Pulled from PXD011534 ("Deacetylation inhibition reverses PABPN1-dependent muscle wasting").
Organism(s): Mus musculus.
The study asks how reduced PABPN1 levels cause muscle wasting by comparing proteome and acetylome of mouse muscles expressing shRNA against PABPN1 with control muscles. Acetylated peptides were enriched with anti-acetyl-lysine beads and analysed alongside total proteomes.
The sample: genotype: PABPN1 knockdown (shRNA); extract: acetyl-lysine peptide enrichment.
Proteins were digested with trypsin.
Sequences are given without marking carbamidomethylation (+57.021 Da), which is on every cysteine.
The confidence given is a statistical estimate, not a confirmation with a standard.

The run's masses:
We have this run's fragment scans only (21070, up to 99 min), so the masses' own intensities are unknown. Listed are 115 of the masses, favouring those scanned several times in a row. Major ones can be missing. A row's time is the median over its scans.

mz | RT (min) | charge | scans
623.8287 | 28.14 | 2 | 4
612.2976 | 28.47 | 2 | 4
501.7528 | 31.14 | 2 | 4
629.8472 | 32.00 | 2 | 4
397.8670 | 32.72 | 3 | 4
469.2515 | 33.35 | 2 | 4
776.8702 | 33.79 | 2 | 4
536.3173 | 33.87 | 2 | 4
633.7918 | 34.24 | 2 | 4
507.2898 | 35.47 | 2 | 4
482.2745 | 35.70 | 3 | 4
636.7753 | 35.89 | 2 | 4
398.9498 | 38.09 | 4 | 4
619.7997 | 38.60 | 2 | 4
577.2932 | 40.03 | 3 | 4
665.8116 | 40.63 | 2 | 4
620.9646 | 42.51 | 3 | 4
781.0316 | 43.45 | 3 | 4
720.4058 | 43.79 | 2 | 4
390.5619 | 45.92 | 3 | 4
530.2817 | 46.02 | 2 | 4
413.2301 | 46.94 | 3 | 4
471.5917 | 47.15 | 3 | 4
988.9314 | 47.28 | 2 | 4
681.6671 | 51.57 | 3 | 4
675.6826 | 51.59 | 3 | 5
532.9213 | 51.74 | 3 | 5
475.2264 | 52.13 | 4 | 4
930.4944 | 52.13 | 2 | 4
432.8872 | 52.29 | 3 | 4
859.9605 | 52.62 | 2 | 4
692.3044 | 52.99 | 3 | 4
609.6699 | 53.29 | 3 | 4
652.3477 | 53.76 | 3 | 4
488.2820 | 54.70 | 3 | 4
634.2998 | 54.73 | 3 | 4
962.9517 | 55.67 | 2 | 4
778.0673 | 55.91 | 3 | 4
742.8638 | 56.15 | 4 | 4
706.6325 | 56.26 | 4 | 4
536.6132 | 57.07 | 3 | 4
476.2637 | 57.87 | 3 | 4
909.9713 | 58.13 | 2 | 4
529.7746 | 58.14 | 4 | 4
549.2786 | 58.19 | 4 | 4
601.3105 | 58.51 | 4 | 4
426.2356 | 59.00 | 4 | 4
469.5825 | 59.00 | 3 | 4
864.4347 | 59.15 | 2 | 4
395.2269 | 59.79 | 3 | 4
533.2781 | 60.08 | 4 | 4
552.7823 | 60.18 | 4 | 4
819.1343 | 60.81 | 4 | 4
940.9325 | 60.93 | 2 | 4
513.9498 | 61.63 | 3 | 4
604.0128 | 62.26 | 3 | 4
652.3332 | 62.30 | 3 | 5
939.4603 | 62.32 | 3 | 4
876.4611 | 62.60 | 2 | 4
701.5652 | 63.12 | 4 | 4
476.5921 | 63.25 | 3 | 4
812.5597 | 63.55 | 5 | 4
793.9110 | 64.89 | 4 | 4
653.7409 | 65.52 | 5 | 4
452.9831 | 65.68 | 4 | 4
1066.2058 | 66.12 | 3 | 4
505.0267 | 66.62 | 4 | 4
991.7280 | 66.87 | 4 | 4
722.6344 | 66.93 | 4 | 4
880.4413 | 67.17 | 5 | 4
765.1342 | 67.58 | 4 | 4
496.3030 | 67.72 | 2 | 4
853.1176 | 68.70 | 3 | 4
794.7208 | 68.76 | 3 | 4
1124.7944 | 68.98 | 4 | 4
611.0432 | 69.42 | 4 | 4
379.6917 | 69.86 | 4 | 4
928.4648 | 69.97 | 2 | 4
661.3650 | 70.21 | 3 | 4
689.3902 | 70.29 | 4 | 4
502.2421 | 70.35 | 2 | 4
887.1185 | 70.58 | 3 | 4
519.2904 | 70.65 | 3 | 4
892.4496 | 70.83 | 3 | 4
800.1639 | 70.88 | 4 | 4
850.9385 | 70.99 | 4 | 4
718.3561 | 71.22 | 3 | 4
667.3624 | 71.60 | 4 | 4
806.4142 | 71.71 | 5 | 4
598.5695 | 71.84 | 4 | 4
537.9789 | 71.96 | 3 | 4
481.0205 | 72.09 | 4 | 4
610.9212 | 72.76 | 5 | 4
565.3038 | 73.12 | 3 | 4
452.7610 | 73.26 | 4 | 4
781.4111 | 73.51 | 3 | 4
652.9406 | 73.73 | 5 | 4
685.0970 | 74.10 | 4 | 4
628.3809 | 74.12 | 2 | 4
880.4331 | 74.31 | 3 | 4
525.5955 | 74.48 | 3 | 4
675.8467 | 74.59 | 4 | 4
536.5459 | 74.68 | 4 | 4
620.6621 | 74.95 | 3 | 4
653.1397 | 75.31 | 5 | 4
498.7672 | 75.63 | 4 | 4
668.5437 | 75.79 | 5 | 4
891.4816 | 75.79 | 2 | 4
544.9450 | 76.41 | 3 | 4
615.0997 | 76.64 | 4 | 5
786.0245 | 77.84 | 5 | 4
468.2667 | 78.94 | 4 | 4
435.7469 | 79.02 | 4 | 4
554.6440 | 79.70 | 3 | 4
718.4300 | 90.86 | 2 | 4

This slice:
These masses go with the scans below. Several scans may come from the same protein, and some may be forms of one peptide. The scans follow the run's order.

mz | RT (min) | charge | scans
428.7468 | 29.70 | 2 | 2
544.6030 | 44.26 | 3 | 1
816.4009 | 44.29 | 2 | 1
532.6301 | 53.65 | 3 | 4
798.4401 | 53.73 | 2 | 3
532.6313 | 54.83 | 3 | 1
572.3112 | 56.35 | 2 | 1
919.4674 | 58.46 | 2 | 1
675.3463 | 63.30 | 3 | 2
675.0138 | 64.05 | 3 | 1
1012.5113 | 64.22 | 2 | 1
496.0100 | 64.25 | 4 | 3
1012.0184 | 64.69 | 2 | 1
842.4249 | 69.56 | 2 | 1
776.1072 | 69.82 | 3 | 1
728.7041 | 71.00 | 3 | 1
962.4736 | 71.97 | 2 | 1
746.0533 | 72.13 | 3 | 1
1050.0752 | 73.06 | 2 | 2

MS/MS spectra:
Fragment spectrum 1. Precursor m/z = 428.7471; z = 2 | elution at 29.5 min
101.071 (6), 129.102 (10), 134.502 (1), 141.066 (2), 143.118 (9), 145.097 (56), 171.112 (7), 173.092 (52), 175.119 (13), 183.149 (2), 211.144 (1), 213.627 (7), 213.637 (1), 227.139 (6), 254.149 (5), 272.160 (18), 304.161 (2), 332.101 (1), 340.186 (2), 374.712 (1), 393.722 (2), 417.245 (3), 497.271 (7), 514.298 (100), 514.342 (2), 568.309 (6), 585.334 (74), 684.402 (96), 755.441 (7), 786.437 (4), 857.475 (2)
Peak assignments: AV-CO internal at 143.118 | a2 at 145.097 | AV internal at 171.112 | b2 at 173.092 | y1 at 175.119 | PI-CO internal at 183.149 | PI internal at 211.144 | b3-H2O at 254.149 | b3 at 272.160 | y2 at 304.161 | PIE internal at 340.186 | y3 at 417.245 | y4-NH3 at 497.271 | y4 at 514.298 | y5-NH3 at 568.309 | y5 at 585.334 | y6 at 684.402 | y7 at 755.441
Interpretation: TAVAPIER
Estimated confidence: 0.99
Other candidates: n/a
Source protein: ADP/ATP translocase 1 (Slc25a4, P48962) (or a close relative)

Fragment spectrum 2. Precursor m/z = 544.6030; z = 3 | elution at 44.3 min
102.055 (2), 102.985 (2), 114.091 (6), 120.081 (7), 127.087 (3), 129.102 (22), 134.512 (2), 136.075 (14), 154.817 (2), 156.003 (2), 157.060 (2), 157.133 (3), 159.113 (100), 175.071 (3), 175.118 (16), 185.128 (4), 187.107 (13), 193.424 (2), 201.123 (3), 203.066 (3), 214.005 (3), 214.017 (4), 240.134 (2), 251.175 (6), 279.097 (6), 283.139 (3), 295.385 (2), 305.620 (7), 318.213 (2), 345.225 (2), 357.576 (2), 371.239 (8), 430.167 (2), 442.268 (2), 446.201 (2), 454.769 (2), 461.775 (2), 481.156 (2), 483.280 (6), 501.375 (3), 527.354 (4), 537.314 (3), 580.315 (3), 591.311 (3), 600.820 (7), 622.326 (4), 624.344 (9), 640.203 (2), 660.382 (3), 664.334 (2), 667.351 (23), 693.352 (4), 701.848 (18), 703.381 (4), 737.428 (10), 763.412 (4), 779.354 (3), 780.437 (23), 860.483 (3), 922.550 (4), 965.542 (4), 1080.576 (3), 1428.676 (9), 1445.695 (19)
Peak assignments: immonium F at 120.081 | immonium Y at 136.075 | SS-H2O internal at 157.060 | a2 at 159.113 | SS internal at 175.071 | y1 at 175.118 | b2 at 187.107 | LS internal at 201.123 | SD internal at 203.066 | DY internal at 279.097 | y7(2+) at 454.769 | SDYD internal at 481.156 | y8(2+) at 483.280 | y4 at 580.315 | y10(2+) at 622.326 | y5 at 667.351 | y6-NH3 at 763.412 | y6 at 780.437 | y8 at 965.542 | y9 at 1080.576 | y12-NH3 at 1428.676 | y12 at 1445.695
Interpretation: SVSDYDGKLSSFK[Carbamyl]R
Estimated confidence: 0.45
Other candidates: SVSDYDGK[Carbamyl]LSSFKR (0.40)
Same sequence; the site is what is uncertain.
Source protein: Protein disulfide-isomerase (P4hb, P09103)

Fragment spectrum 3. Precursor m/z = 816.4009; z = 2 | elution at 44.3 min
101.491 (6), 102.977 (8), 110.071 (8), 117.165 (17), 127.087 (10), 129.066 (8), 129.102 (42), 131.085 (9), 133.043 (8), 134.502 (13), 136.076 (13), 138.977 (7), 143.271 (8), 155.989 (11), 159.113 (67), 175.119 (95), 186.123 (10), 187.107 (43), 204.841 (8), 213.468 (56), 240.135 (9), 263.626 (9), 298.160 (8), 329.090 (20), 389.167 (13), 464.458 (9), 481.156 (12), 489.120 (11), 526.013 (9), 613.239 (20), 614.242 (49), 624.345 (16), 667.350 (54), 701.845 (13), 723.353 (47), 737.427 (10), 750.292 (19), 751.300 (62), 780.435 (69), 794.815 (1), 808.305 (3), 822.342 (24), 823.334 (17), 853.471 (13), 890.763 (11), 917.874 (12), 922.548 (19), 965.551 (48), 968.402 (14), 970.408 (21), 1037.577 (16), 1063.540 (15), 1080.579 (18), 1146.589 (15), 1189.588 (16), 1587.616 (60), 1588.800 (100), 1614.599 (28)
Peak assignments: immonium Y at 136.076 | a2 at 159.113 | y1 at 175.119 | b2 at 187.107 | b4 at 389.167 | SDYD internal at 481.156 | y5 at 667.350 | y12(2+) at 723.353 | y6 at 780.435 | y8 at 965.551 | y9 at 1080.579
Interpretation: SVSDYDGKLSSFK[Carbamyl]R
Estimated confidence: 0.80
Other candidates: n/a
Source protein: Protein disulfide-isomerase (P4hb, P09103), if the peptide is right

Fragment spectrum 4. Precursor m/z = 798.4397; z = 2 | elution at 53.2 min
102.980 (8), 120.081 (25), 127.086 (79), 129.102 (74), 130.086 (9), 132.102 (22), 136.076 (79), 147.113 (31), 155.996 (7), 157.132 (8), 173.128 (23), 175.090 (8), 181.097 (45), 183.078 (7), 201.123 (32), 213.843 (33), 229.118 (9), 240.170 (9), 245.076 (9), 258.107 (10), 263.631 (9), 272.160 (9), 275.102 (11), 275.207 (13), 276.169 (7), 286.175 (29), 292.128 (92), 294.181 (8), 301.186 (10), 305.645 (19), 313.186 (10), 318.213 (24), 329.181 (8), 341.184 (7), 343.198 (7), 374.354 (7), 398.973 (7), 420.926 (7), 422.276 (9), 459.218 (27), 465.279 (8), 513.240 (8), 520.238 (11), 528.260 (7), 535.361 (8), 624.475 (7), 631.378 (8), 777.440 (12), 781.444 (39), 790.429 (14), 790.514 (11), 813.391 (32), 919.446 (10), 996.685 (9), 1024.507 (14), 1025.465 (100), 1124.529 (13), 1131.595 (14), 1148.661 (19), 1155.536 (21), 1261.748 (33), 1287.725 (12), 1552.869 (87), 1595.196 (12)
Peak assignments: immonium F at 120.081 | y1-H2O at 129.102 | y1-NH3 at 130.086 | immonium Y at 136.076 | y1 at 147.113 | b2-NH3 at 275.102 | y2 at 275.207 | b2 at 292.128 | y3 at 422.276 | b4 at 520.238 | y4 at 535.361 | y7 at 790.514
Interpretation: YQLDK[Acetyl]DGVVLFKK isolated at M+1
Estimated confidence: 0.99
Other candidates: n/a
Source protein: Protein disulfide-isomerase (P4hb, P09103)

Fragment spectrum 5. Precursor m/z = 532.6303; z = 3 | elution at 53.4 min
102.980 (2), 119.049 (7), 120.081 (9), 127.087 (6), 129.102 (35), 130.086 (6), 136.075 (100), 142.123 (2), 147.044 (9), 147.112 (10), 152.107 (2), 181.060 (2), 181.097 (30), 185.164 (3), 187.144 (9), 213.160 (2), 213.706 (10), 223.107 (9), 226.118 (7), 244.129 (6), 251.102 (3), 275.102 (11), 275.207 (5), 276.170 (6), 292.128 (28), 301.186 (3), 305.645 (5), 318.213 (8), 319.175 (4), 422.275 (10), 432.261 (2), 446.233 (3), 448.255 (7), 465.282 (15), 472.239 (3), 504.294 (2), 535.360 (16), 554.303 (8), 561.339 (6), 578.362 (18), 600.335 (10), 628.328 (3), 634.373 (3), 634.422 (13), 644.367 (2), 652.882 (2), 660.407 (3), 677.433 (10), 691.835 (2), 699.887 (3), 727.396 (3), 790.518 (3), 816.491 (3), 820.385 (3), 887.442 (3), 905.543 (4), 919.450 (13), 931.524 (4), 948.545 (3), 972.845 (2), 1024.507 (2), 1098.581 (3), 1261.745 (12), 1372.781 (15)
Peak assignments: immonium F at 120.081 | y1-H2O at 129.102 | y1-NH3 at 130.086 | immonium Y at 136.075 | y1 at 147.112 | b2-NH3 at 275.102 | y2 at 275.207 | b2 at 292.128 | y3 at 422.275 | y4 at 535.360 | y5 at 634.422 | y7 at 790.518 | y8 at 905.543
Interpretation: YQLDK[Acetyl]DGVVLFKK isolated at M+1
Estimated confidence: 0.99
Other candidates: n/a
Source protein: Protein disulfide-isomerase (P4hb, P09103)

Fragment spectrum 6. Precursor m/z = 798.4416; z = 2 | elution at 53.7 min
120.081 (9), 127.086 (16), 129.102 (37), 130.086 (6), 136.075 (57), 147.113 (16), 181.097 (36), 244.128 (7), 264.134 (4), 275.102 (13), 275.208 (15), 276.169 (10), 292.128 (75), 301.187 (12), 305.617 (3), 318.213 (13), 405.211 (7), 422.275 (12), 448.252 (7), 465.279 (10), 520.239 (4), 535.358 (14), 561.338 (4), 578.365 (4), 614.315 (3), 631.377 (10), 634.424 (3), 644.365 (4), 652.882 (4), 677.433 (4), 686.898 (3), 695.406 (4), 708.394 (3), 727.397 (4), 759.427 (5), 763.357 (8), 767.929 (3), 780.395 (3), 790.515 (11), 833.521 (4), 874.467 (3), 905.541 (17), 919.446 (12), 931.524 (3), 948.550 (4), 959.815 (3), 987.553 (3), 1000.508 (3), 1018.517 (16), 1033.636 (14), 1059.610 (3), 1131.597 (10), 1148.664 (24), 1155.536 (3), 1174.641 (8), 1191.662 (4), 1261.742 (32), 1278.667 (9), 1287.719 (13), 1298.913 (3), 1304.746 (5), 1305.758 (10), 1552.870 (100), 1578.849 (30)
Peak assignments: immonium F at 120.081 | y1-H2O at 129.102 | y1-NH3 at 130.086 | immonium Y at 136.075 | y1 at 147.113 | DK internal at 244.128 | a2 at 264.134 | b2-NH3 at 275.102 | b2 at 292.128 | y2-NH3 at 301.187 | y2 at 318.213 | b3 at 405.211 | y3-NH3 at 448.252 | y3 at 465.279 | b4 at 520.239 | y4-NH3 at 561.338 | y4 at 578.365 | y11-NH3(2+) at 644.365 | y11(2+) at 652.882 | y5 at 677.433 | y12-NH3(2+) at 708.394 | b6 at 763.357 | y7 at 833.521 | b8 at 919.446 | y8-NH3 at 931.524 | y8 at 948.550 | b9-H2O at 1000.508 | b9 at 1018.517 | y9-NH3 at 1059.610 | b10 at 1131.597 | y10-NH3 at 1174.641 | y10 at 1191.662 | b11 at 1278.667 | y11-NH3 at 1287.719 | y11 at 1304.746
Interpretation: YQLDKDGVVLFK[Carbamyl]K
Estimated confidence: 0.90
Other candidates: n/a
Source protein: Protein disulfide-isomerase (P4hb, P09103)

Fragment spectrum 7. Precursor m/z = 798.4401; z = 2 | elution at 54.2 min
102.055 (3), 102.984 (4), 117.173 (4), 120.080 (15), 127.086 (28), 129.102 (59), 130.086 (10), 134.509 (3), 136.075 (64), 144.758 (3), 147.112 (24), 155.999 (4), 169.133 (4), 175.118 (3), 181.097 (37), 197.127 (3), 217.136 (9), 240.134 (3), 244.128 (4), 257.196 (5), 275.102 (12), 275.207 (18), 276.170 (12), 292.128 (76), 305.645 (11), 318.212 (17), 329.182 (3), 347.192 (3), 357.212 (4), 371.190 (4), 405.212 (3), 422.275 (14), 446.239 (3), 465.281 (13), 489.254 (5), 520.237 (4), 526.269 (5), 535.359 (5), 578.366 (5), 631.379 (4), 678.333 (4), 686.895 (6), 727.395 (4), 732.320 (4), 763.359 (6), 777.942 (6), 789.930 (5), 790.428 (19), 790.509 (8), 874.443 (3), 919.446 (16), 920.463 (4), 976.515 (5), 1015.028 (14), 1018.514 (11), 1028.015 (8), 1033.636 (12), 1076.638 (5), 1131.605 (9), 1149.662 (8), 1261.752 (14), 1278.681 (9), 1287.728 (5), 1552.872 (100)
Same precursor as scan 6 and at about the same time. The peaks in common include scan 6's b8, b9, b10, b11, y1, y2, y3 and y4.
Peak assignments: immonium F at 120.080 | y1-H2O at 129.102 | y1-NH3 at 130.086 | immonium Y at 136.075 | y1 at 147.112 | b2-NH3 at 275.102 | b2 at 292.128 | y2 at 318.212 | LDK internal at 357.212 | DGVV internal at 371.190 | b3 at 405.212 | y3 at 465.281 | b4 at 520.237 | y4 at 578.366 | b6 at 763.359 | parent-NH3(2+) at 789.930 | b8 at 919.446 | b9 at 1018.514 | y9 at 1076.638 | b10 at 1131.605 | b11 at 1278.681 | y11-NH3 at 1287.728
Interpretation: YQLDKDGVVLFK[Carbamyl]K
Estimated confidence: 0.85
Other candidates: n/a
Source protein: Protein disulfide-isomerase (P4hb, P09103)

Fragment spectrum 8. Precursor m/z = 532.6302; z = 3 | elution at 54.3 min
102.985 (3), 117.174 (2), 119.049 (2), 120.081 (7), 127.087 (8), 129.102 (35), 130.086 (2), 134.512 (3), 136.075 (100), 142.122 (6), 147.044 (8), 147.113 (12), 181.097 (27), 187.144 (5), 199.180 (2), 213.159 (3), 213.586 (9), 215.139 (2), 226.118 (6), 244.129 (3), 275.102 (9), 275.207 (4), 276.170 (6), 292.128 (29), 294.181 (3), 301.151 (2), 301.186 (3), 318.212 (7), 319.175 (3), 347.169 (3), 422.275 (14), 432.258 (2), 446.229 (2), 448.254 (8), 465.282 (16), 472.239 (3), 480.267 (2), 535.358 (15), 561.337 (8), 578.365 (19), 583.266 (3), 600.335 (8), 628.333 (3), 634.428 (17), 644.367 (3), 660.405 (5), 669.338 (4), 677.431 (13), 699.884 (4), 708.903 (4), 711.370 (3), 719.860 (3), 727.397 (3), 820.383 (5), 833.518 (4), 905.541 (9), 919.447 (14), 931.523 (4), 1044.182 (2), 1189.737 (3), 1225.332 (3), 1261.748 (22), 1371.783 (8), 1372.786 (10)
Same neutral mass as scan 6, in a different charge state. Shared peaks include that scan's b2, b8, y1, y2, y3, y4, y5 and y7.
Peak assignments: immonium F at 120.081 | y1-H2O at 129.102 | y1-NH3 at 130.086 | immonium Y at 136.075 | y1 at 147.113 | VL internal at 213.159 | DK internal at 244.129 | b2-NH3 at 275.102 | b2 at 292.128 | KDG internal at 301.151 | y2-NH3 at 301.186 | y2 at 318.212 | FK[Carbamyl] internal at 319.175 | LFK[Carbamyl] internal at 432.258 | y3-NH3 at 448.254 | y3 at 465.282 | LDKD internal at 472.239 | y4-NH3 at 561.337 | y4 at 578.365 | y11-NH3(2+) at 644.367 | y5-NH3 at 660.405 | y5 at 677.431 | b7 at 820.383 | y7 at 833.518 | b8 at 919.447 | y8-NH3 at 931.523
Interpretation: YQLDKDGVVLFK[Carbamyl]K
Estimated confidence: 0.90
Other candidates: n/a
Source protein: Protein disulfide-isomerase (P4hb, P09103)

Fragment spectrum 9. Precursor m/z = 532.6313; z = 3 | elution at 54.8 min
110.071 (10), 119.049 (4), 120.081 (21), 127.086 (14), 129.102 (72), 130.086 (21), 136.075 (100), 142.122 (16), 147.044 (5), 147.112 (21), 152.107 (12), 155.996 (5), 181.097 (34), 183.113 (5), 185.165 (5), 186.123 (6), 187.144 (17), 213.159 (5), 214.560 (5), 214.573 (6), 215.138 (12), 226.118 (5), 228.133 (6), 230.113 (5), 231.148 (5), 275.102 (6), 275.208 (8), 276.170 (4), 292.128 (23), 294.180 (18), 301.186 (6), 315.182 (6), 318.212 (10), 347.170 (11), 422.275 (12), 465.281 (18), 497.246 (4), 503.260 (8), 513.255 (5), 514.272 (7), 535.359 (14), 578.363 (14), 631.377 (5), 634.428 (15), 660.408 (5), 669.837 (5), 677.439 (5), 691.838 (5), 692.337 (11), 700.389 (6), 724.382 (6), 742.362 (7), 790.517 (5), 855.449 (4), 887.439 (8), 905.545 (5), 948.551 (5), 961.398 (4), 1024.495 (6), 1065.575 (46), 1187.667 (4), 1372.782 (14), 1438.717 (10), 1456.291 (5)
Peak assignments: immonium F at 120.081 | y1-H2O at 129.102 | y1-NH3 at 130.086 | immonium Y at 136.075 | y1 at 147.112 | b2-NH3 at 275.102 | y2 at 275.208 | b2 at 292.128 | y3 at 422.275 | y4 at 535.359 | y5 at 634.428 | y7 at 790.517 | y8 at 905.545
Interpretation: YQLDK[Acetyl]DGVVLFKK isolated at M+1
Estimated confidence: 0.99
Other candidates: n/a
Source protein: Protein disulfide-isomerase (P4hb, P09103)

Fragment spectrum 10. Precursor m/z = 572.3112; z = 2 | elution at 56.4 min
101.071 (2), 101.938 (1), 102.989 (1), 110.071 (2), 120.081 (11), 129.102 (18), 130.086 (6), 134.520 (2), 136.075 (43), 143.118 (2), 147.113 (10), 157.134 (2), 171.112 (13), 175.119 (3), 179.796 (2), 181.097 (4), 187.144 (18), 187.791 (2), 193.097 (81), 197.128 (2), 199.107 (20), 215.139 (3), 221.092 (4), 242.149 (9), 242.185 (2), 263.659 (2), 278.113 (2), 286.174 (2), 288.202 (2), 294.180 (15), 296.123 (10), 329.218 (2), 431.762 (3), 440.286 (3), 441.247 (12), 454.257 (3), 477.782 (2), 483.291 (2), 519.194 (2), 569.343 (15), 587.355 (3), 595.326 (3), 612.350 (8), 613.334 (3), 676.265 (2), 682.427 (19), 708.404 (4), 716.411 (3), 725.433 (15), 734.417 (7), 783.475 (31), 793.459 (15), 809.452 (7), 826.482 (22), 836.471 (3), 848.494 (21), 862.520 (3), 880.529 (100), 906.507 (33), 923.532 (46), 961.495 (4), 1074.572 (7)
Peak assignments: immonium F at 120.081 | y1-H2O at 129.102 | y1-NH3 at 130.086 | immonium Y at 136.075 | y1 at 147.113 | PT-CO internal at 171.112 | PT-H2O internal at 181.097 | TI-CO internal at 187.144 | a2 at 193.097 | TI-H2O internal at 197.128 | PT internal at 199.107 | TI internal at 215.139 | b2 at 221.092 | y2 at 294.180 | y3 at 441.247 | PTIK[Carbamyl] internal at 483.291 | y4-NH3 at 595.326 | y4 at 612.350 | y5-NH3 at 708.404 | y5 at 725.433 | y6-NH3 at 809.452 | y6 at 826.482 | y7-NH3 at 906.507 | y7 at 923.532
Interpretation: GYPTIK[Carbamyl]FFK
Estimated confidence: 0.90
Other candidates: n/a
Source protein: Protein disulfide-isomerase (P4hb, P09103) (or a close relative)

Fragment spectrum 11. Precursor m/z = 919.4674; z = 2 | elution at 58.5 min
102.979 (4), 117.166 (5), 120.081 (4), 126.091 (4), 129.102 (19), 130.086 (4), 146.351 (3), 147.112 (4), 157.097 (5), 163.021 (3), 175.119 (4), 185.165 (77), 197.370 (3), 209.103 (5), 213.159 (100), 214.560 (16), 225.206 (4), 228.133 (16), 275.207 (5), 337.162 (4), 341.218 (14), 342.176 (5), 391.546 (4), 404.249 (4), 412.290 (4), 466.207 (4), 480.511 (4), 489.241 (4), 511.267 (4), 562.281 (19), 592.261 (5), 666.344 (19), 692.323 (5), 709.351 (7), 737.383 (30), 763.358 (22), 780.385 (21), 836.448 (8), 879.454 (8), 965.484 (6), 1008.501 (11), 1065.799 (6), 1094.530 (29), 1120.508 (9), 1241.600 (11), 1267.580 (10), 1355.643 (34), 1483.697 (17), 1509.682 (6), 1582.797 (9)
Peak assignments: none
Interpretation: no confident match

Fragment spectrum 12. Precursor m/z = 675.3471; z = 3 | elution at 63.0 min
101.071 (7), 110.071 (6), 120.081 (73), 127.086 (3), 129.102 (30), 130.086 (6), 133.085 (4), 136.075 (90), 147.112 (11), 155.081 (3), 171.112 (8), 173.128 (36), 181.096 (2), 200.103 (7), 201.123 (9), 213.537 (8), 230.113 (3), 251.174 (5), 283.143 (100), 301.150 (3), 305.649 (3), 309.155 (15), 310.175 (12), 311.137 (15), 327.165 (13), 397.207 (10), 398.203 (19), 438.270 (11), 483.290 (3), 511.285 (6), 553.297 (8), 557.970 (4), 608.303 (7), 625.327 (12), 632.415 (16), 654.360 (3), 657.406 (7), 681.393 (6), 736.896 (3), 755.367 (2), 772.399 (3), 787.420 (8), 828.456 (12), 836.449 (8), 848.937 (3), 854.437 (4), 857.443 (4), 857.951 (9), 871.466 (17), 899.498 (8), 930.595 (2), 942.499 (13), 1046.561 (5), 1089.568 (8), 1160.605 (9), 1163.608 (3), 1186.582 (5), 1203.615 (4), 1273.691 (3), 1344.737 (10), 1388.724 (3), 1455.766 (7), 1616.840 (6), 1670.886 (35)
Peak assignments: none
Interpretation: no peptide assigned

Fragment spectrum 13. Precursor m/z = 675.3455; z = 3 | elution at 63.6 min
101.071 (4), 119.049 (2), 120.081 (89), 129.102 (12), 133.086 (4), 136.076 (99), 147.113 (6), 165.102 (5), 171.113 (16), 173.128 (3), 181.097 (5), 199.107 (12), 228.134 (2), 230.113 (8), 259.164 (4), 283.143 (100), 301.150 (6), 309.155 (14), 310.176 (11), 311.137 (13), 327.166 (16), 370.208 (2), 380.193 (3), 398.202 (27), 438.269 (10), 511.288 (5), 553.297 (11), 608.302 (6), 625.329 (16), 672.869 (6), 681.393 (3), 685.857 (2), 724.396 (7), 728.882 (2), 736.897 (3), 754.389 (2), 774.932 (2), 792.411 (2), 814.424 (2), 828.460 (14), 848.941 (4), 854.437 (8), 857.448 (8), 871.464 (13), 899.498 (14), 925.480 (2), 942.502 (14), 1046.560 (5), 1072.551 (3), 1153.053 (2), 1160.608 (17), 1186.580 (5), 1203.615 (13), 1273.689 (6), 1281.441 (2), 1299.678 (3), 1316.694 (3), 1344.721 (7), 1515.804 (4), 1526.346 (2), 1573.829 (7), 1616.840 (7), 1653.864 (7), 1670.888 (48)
Peak assignments: none
Interpretation: no reliable match

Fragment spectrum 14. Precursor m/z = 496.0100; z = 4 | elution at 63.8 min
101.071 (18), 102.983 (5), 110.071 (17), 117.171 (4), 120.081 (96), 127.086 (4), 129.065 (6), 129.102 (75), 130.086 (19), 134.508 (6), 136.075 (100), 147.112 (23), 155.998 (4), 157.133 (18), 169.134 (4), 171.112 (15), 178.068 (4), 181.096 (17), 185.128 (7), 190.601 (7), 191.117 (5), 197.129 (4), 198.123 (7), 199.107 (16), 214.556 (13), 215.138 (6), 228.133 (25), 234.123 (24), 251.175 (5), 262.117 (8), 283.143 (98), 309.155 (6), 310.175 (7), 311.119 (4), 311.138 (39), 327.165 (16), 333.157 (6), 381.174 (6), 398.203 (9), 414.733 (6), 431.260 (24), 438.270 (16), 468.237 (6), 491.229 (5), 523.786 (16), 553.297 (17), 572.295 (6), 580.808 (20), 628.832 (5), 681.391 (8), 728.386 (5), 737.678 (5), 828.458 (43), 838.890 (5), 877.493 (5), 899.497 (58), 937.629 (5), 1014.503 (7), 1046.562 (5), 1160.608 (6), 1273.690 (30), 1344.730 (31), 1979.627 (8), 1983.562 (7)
Peak assignments: immonium Q at 101.071 | immonium F at 120.081 | y1-H2O at 129.102 | y1-NH3 at 130.086 | immonium Y at 136.075 | y1 at 147.112 | AL-CO internal at 157.133 | PT-CO internal at 171.112 | PT-H2O internal at 181.096 | AL internal at 185.128 | PT internal at 199.107 | LN internal at 228.133 | NF-CO internal at 234.123 | NF internal at 262.117 | a2 at 283.143 | PTQ-H2O internal at 309.155 | y2 at 310.175 | b2 at 311.138 | PTQ internal at 327.165 | NFA internal at 333.157 | PTQA internal at 398.203 | y6(2+) at 414.733 | y3 at 438.270 | b4-H2O at 491.229 | y8(2+) at 523.786 | y4 at 553.297 | y9-NH3(2+) at 572.295 | y9(2+) at 580.808 | y10-NH3(2+) at 628.832 | y5 at 681.391 | y12-NH3(2+) at 728.386 | y6 at 828.458 | y7 at 899.497 | y8 at 1046.562 | y9 at 1160.608 | y10 at 1273.690 | y11 at 1344.730
Interpretation: YFPTQALNFAFKDKYK
Estimated confidence: 0.99
Other candidates: n/a
Source protein: ADP/ATP translocase 1 (Slc25a4, P48962) (or a close relative)

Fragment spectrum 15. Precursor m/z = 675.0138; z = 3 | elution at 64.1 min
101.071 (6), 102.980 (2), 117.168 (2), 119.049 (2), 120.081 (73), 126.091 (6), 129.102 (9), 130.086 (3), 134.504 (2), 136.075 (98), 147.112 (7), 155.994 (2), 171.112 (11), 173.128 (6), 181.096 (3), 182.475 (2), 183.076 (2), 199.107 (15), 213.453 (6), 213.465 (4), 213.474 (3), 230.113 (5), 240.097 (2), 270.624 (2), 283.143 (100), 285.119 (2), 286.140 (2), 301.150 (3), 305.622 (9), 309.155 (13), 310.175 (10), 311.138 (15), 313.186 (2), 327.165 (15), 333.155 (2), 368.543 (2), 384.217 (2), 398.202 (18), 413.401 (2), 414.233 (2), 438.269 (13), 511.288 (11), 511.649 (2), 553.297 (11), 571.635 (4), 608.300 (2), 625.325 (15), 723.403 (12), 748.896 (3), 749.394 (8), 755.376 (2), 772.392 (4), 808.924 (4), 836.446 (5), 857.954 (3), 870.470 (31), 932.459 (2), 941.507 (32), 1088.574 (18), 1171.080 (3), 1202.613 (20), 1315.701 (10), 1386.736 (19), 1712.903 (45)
Against scan 14, this peptide measures about 42.01 Da heavier. The peaks in common include scan 14's b2, y1, y2, y3 and y4. Shifted by that mass: scan 14's y5 to 723.403, y6 to 870.470, y7 to 941.507, y8 to 1088.574, y9 to 1202.613.
Peak assignments: immonium Q at 101.071 | immonium F at 120.081 | immonium K(ac)-NH3 at 126.091 | y1-H2O at 129.102 | y1-NH3 at 130.086 | immonium Y at 136.075 | y1 at 147.112 | PT-CO internal at 171.112 | PT-H2O internal at 181.096 | PT internal at 199.107 | TQ internal at 230.113 | a2 at 283.143 | K[Acetyl]D internal at 286.140 | TQA internal at 301.150 | PTQ-H2O internal at 309.155 | y2 at 310.175 | b2 at 311.138 | QAL internal at 313.186 | PTQ internal at 327.165 | NFA internal at 333.155 | PTQA internal at 398.202 | K[Acetyl]DK internal at 414.233 | y3 at 438.269 | PTQAL internal at 511.288 | y4 at 553.297 | y14(3+) at 571.635 | PTQALN internal at 625.325 | y5 at 723.403 | y12-H2O(2+) at 748.896 | y12-NH3(2+) at 749.394 | y6 at 870.470 | y7 at 941.507 | y8 at 1088.574 | y9 at 1202.613 | y10 at 1315.701 | y11 at 1386.736 | y14 at 1712.903
Interpretation: YFPTQALNFAFK[Acetyl]DKYK
Estimated confidence: 0.99
Other candidates: n/a
Source protein: ADP/ATP translocase 1 (Slc25a4, P48962) (or a close relative)

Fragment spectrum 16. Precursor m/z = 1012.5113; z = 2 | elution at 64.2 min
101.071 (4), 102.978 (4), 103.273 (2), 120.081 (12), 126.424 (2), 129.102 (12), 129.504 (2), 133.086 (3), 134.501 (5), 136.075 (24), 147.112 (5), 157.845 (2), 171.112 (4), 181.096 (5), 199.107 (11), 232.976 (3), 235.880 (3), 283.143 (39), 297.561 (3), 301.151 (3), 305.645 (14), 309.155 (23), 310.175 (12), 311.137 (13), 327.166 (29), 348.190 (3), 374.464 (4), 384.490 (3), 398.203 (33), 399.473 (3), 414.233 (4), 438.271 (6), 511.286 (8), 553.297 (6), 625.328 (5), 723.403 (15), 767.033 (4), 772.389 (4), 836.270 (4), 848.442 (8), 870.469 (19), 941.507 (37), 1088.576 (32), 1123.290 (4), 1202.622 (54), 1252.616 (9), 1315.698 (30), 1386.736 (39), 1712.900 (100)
Peak assignments: immonium Q at 101.071 | immonium F at 120.081 | y1-H2O at 129.102 | immonium Y at 136.075 | y1 at 147.112 | PT-CO internal at 171.112 | PT-H2O internal at 181.096 | PT internal at 199.107 | a2 at 283.143 | TQA internal at 301.151 | PTQ-H2O internal at 309.155 | y2 at 310.175 | b2 at 311.137 | PTQ internal at 327.166 | PTQA internal at 398.203 | K[Acetyl]DK internal at 414.233 | y3 at 438.271 | PTQAL internal at 511.286 | y4 at 553.297 | PTQALN internal at 625.328 | y5 at 723.403 | y6 at 870.469 | y7 at 941.507 | y8 at 1088.576 | y9 at 1202.622 | y10 at 1315.698 | y11 at 1386.736 | y14 at 1712.900
Interpretation: YFPTQALNFAFK[Acetyl]DKYK isolated at M+1
Estimated confidence: 0.90
Other candidates: n/a
Source protein: ADP/ATP translocase 1 (Slc25a4, P48962) (or a close relative)

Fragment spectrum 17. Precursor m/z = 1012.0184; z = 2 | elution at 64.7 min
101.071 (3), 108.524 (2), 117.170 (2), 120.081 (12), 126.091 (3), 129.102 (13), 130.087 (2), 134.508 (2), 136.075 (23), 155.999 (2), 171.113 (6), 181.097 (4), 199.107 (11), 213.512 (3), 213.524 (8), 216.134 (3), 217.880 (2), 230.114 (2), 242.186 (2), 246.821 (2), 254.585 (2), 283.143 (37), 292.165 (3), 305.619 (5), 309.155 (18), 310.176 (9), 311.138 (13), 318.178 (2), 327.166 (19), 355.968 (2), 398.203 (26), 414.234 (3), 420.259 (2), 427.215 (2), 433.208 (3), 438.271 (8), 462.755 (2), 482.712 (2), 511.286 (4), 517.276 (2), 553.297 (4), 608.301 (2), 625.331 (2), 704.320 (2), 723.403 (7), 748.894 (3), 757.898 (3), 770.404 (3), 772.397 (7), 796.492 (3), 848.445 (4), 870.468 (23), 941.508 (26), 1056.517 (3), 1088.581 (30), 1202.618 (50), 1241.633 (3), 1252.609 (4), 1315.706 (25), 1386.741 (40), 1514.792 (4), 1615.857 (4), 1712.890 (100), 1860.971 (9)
The same neutral mass as scan 15, at another charge. Recurring here: that scan's y5, y6, y7, y8, y9, y10, y11 and y14.
Peak assignments: immonium Q at 101.071 | immonium F at 120.081 | immonium K(ac)-NH3 at 126.091 | y1-H2O at 129.102 | y1-NH3 at 130.087 | immonium Y at 136.075 | PT-CO internal at 171.113 | PT-H2O internal at 181.097 | PT internal at 199.107 | TQ internal at 230.114 | a2 at 283.143 | y2-H2O at 292.165 | PTQ-H2O internal at 309.155 | y2 at 310.176 | b2 at 311.138 | FK[Acetyl] internal at 318.178 | PTQ internal at 327.166 | PTQA internal at 398.203 | K[Acetyl]DK internal at 414.234 | y3-H2O at 420.259 | FK[Acetyl]D internal at 433.208 | y3 at 438.271 | PTQAL internal at 511.286 | y4 at 553.297 | PTQALN internal at 625.331 | y5 at 723.403 | y12-H2O(2+) at 748.894 | y12(2+) at 757.898 | y6 at 870.468 | y7 at 941.508 | y8 at 1088.581 | y9 at 1202.618 | y10 at 1315.706 | y11 at 1386.741 | y12 at 1514.792 | y13 at 1615.857 | y14 at 1712.890
Interpretation: YFPTQALNFAFK[Acetyl]DKYK
Estimated confidence: 0.99
Other candidates: n/a
Source protein: ADP/ATP translocase 1 (Slc25a4, P48962) (or a close relative)

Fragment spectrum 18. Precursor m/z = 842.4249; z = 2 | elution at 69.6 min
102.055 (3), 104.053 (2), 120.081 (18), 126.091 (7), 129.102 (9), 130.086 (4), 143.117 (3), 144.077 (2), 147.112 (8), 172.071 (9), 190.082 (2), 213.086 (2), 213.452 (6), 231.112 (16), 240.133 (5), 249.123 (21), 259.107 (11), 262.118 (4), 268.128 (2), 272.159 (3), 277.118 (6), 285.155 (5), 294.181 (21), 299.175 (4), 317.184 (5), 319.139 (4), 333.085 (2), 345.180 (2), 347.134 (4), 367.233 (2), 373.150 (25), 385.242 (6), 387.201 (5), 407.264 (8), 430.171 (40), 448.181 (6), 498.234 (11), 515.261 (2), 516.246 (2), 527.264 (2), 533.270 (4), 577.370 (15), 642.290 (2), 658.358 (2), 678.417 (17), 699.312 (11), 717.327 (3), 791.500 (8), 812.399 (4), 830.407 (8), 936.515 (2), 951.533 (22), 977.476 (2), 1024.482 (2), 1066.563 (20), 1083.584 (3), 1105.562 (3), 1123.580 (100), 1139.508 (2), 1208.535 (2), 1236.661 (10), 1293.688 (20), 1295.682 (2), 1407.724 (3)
Peak assignments: a1 at 102.055 | immonium F at 120.081 | immonium K(ac)-NH3 at 126.091 | y1-H2O at 129.102 | y1-NH3 at 130.086 | immonium K(ac) at 143.117 | NG-CO internal at 144.077 | y1 at 147.112 | NG internal at 172.071 | a2 at 249.123 | b2-H2O at 259.107 | FN internal at 262.118 | TK[Acetyl] internal at 272.159 | b2 at 277.118 | NGL internal at 285.155 | y2 at 294.181 | FNG internal at 319.139 | GDC internal at 333.085 | LTK[Acetyl]-H2O internal at 367.233 | b3-H2O at 373.150 | LTK[Acetyl] internal at 385.242 | y3 at 407.264 | b4-H2O at 430.171 | b4 at 448.181 | y4 at 577.370 | y5 at 678.417 | y6 at 791.500 | y7 at 951.533 | y8 at 1066.563 | y9-H2O at 1105.562 | y9 at 1123.580 | y10 at 1236.661 | y11 at 1293.688 | y12 at 1407.724
Interpretation: EFNGLGDCLTK[Acetyl]IFK
Estimated confidence: 0.99
Other candidates: n/a
Source protein: ADP/ATP translocase 1 (Slc25a4, P48962)

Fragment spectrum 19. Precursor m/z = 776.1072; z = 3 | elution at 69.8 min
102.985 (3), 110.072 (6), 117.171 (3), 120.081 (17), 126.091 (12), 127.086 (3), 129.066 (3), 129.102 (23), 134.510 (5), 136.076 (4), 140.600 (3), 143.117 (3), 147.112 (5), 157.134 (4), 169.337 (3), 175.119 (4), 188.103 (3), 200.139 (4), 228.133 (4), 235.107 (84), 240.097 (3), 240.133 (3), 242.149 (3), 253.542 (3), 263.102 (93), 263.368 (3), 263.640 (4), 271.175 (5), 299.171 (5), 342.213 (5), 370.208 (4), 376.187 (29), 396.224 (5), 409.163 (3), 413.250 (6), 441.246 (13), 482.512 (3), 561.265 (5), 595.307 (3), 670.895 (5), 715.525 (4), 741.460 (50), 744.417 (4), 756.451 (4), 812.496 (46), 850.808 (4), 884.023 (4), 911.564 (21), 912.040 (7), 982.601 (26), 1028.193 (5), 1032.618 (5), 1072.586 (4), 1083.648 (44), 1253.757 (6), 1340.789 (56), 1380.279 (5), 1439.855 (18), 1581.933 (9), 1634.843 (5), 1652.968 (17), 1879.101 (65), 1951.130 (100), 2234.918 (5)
Peak assignments: immonium F at 120.081 | immonium K(ac)-NH3 at 126.091 | AG internal at 129.066 | y1-H2O at 129.102 | immonium K(ac) at 143.117 | y1 at 147.112 | GGI internal at 228.133 | a2 at 235.107 | LAG internal at 242.149 | b2 at 263.102 | LAGG internal at 299.171 | b3 at 376.187 | b6 at 561.265 | y12(2+) at 670.895 | y6 at 741.460 | y7 at 812.496 | y8 at 911.564 | y18(2+) at 912.040 | y9 at 982.601 | y21(2+) at 1032.618 | y10 at 1083.648 | y11 at 1253.757 | y12 at 1340.789 | y13 at 1439.855 | y15 at 1581.933 | y16 at 1652.968 | y20 at 1951.130
Interpretation: DFLAGGIAAAVSK[Acetyl]TAVAPIERVK
Estimated confidence: 0.99
Other candidates: n/a
Source protein: ADP/ATP translocase 1 (Slc25a4, P48962)

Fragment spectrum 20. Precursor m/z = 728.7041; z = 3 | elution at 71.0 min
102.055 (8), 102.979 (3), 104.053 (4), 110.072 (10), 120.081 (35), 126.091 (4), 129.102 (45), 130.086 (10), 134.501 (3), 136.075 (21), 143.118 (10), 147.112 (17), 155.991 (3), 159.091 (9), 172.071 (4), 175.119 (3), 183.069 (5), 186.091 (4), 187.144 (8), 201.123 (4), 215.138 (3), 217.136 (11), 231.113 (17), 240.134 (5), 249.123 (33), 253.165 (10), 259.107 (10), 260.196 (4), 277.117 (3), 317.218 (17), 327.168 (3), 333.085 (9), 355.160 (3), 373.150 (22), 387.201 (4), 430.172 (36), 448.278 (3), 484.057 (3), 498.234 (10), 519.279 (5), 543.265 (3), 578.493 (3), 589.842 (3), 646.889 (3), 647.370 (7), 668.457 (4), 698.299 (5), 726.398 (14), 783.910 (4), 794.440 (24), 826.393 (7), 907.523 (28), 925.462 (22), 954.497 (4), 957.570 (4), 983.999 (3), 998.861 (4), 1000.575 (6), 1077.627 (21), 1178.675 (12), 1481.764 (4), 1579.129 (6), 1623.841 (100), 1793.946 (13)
Compared with scan 18, this peptide measures about 500.26 Da heavier. The peaks in common include scan 18's b2 and y1. Moved by the same mass: scan 18's y2 to 794.440 (y7 here), y3 to 907.523 (y8 here), y4 to 1077.627 (y9 here), y5 to 1178.675 (y10 here), y9 to 1623.841 (y14 here).
Peak assignments: a1 at 102.055 | immonium F at 120.081 | immonium K(ac)-NH3 at 126.091 | y1-H2O at 129.102 | y1-NH3 at 130.086 | immonium K(ac) at 143.118 | y1 at 147.112 | NG internal at 172.071 | LT-CO internal at 187.144 | LT internal at 215.138 | a2 at 249.123 | b2-H2O at 259.107 | y2 at 260.196 | b2 at 277.117 | y3 at 317.218 | GDC internal at 333.085 | b3-H2O at 373.150 | b4-H2O at 430.172 | y5 at 519.279 | y10(2+) at 589.842 | y6 at 647.370 | y12(2+) at 726.398 | y13(2+) at 783.910 | y7 at 794.440 | y8 at 907.523 | y17(2+) at 954.497 | y9 at 1077.627 | y10 at 1178.675 | y14 at 1623.841 | y16 at 1793.946
Interpretation: EFNGLGDCLTK[Acetyl]IFKSDGLK
Estimated confidence: 0.99
Other candidates: n/a
Source protein: ADP/ATP translocase 1 (Slc25a4, P48962)

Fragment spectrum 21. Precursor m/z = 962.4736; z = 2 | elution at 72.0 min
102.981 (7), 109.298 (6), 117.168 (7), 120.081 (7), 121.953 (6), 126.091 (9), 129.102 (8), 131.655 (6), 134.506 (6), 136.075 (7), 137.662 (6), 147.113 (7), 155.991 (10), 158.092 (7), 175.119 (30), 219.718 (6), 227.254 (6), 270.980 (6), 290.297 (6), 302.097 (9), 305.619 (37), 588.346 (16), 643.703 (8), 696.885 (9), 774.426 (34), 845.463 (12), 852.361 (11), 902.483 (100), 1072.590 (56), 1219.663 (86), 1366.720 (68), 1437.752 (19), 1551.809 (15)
Peak assignments: immonium F at 120.081 | immonium K(ac)-NH3 at 126.091 | y1-NH3 at 158.092 | y1 at 175.119 | b3 at 302.097 | y5 at 588.346 | y6 at 774.426 | y7 at 845.463 | y8 at 902.483 | y9 at 1072.590 | y10 at 1219.663 | y11 at 1366.720 | y12 at 1437.752 | y13 at 1551.809
Interpretation: DEGANAFFK[Acetyl]GAWSNVLR
Estimated confidence: 0.90
Other candidates: n/a
Source protein: ADP/ATP translocase 1 (Slc25a4, P48962)

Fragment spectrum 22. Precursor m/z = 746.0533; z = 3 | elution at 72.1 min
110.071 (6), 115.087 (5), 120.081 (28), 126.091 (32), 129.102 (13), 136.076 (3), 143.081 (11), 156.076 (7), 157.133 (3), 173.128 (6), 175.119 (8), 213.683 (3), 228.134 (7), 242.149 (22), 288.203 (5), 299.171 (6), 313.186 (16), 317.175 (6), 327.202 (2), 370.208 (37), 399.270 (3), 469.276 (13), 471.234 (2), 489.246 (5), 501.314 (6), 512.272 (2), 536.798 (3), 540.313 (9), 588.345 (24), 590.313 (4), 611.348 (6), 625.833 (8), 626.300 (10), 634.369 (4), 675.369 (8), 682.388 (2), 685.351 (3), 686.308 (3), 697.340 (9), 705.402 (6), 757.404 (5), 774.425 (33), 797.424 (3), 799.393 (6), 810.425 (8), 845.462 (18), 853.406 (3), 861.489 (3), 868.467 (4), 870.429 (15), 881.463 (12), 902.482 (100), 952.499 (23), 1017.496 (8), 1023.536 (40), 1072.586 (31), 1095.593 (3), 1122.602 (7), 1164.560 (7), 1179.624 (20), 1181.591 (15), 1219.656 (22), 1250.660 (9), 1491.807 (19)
Against scan 21, this peptide measures about 312.21 Da heavier. Shared peaks include that scan's y1, y5, y6, y7, y8, y9 and y10.
Peak assignments: immonium F at 120.081 | immonium K(ac)-NH3 at 126.091 | a2 at 157.133 | y1 at 175.119 | K[Acetyl]G internal at 228.134 | y2 at 288.203 | K[Acetyl]GA internal at 299.171 | NVL internal at 327.202 | y4 at 501.314 | y9(2+) at 536.798 | y5 at 588.345 | b7 at 685.351 | y6-NH3 at 757.404 | y6 at 774.425 | b8 at 799.393 | y7 at 845.462 | b9-NH3 at 853.406 | b9 at 870.429 | y8 at 902.482 | b10 at 1017.496 | y9 at 1072.586 | b11 at 1164.560 | y10 at 1219.656
Interpretation: IAKDEGANAFFK[Acetyl]GAWSNVLR
Estimated confidence: 0.99
Other candidates: n/a
Source protein: ADP/ATP translocase 1 (Slc25a4, P48962)

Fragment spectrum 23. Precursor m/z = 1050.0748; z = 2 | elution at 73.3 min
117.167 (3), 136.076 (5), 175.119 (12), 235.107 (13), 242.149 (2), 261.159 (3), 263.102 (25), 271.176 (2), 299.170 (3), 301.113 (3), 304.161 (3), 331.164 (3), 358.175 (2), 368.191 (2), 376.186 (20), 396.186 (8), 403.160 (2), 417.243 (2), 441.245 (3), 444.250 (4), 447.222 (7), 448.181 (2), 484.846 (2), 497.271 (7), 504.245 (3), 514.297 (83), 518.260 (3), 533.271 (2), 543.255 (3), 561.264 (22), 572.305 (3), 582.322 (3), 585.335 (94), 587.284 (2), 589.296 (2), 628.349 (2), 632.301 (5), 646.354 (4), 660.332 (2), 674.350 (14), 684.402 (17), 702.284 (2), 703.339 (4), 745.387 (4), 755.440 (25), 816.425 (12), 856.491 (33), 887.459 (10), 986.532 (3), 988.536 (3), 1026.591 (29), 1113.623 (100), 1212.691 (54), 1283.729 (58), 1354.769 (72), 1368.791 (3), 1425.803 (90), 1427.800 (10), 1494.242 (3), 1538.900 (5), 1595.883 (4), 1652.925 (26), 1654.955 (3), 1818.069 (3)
Relative to scan 19, the neutral mass is about 227.16 Da lighter. Recurring here: scan 19's b2, b3 and b6. Shifted by that mass: that scan's y6 to 514.297 (y4 here), y7 to 585.335 (y5 here), y8 to 684.402 (y6 here), y9 to 755.440 (y7 here), y10 to 856.491 (y8 here).
Peak assignments: y1 at 175.119 | a2 at 235.107 | LAG internal at 242.149 | FL internal at 261.159 | b2 at 263.102 | LAGG internal at 299.170 | y2 at 304.161 | b3-H2O at 358.175 | b3 at 376.186 | y3 at 417.243 | b4 at 447.222 | y4-NH3 at 497.271 | b5 at 504.245 | y4 at 514.297 | a6 at 533.271 | b6-H2O at 543.255 | b6 at 561.264 | y5 at 585.335 | a7 at 646.354 | b7 at 674.350 | y6 at 684.402 | b8 at 745.387 | y7 at 755.440 | b9 at 816.425 | y8 at 856.491 | b10 at 887.459 | b11 at 986.532 | y9 at 1026.591 | y10 at 1113.623 | y11 at 1212.691 | y12 at 1283.729 | y13 at 1354.769 | y14 at 1425.803 | y15 at 1538.900 | y17 at 1652.925
Interpretation: DFLAGGIAAAVSK[Acetyl]TAVAPIER
Estimated confidence: 0.99
Other candidates: n/a
Source protein: ADP/ATP translocase 1 (Slc25a4, P48962)

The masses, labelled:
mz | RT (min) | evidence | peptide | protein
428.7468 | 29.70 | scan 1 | TAVAPIER | Slc25a4 (or a close relative)
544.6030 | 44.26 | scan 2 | SVSDYDGKLSSFK[Carbamyl]R (site uncertain) | P4hb
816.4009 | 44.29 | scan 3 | SVSDYDGKLSSFK[Carbamyl]R (uncertain) | P4hb, if the peptide is right
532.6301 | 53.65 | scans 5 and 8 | YQLDK[Acetyl]DGVVLFKK isolated at M+1 | P4hb
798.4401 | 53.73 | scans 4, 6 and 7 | YQLDK[Acetyl]DGVVLFKK isolated at M+1 | P4hb
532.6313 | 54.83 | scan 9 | YQLDK[Acetyl]DGVVLFKK isolated at M+1 | P4hb
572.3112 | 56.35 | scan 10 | GYPTIK[Carbamyl]FFK | P4hb (or a close relative)
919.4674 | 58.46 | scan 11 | no label | -
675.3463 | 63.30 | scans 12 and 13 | no label | -
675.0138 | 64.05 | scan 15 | YFPTQALNFAFK[Acetyl]DKYK | Slc25a4 (or a close relative)
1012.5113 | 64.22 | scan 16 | YFPTQALNFAFK[Acetyl]DKYK isolated at M+1 | Slc25a4 (or a close relative)
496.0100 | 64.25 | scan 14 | YFPTQALNFAFKDKYK | Slc25a4 (or a close relative)
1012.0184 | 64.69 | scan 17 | YFPTQALNFAFK[Acetyl]DKYK | Slc25a4 (or a close relative)
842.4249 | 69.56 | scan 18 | EFNGLGDCLTK[Acetyl]IFK | Slc25a4
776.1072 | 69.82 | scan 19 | DFLAGGIAAAVSK[Acetyl]TAVAPIERVK | Slc25a4
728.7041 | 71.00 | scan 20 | EFNGLGDCLTK[Acetyl]IFKSDGLK | Slc25a4
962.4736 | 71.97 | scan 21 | DEGANAFFK[Acetyl]GAWSNVLR | Slc25a4
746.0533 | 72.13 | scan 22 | IAKDEGANAFFK[Acetyl]GAWSNVLR | Slc25a4
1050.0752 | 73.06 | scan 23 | DFLAGGIAAAVSK[Acetyl]TAVAPIER | Slc25a4

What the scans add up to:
- Scans 1, 14, 15, 16, 17, 18, 19, 20, 21, 22 and 23: 8 peptides of ADP/ATP translocase 1 (Slc25a4, P48962). These scans cover residues 11-33, 81-96, 153-171 and 261-280 of its 298 residues. 2 of the peptides could also come from a close relative.
- Scans 2, 4, 5, 6, 7, 8, 9 and 10: 3 peptides of Protein disulfide-isomerase (P4hb, P09103). These scans cover residues 100-108, 198-210 and 266-279 of its 509 residues. 1 of the peptides could also come from a close relative. Scan 3 may belong here too.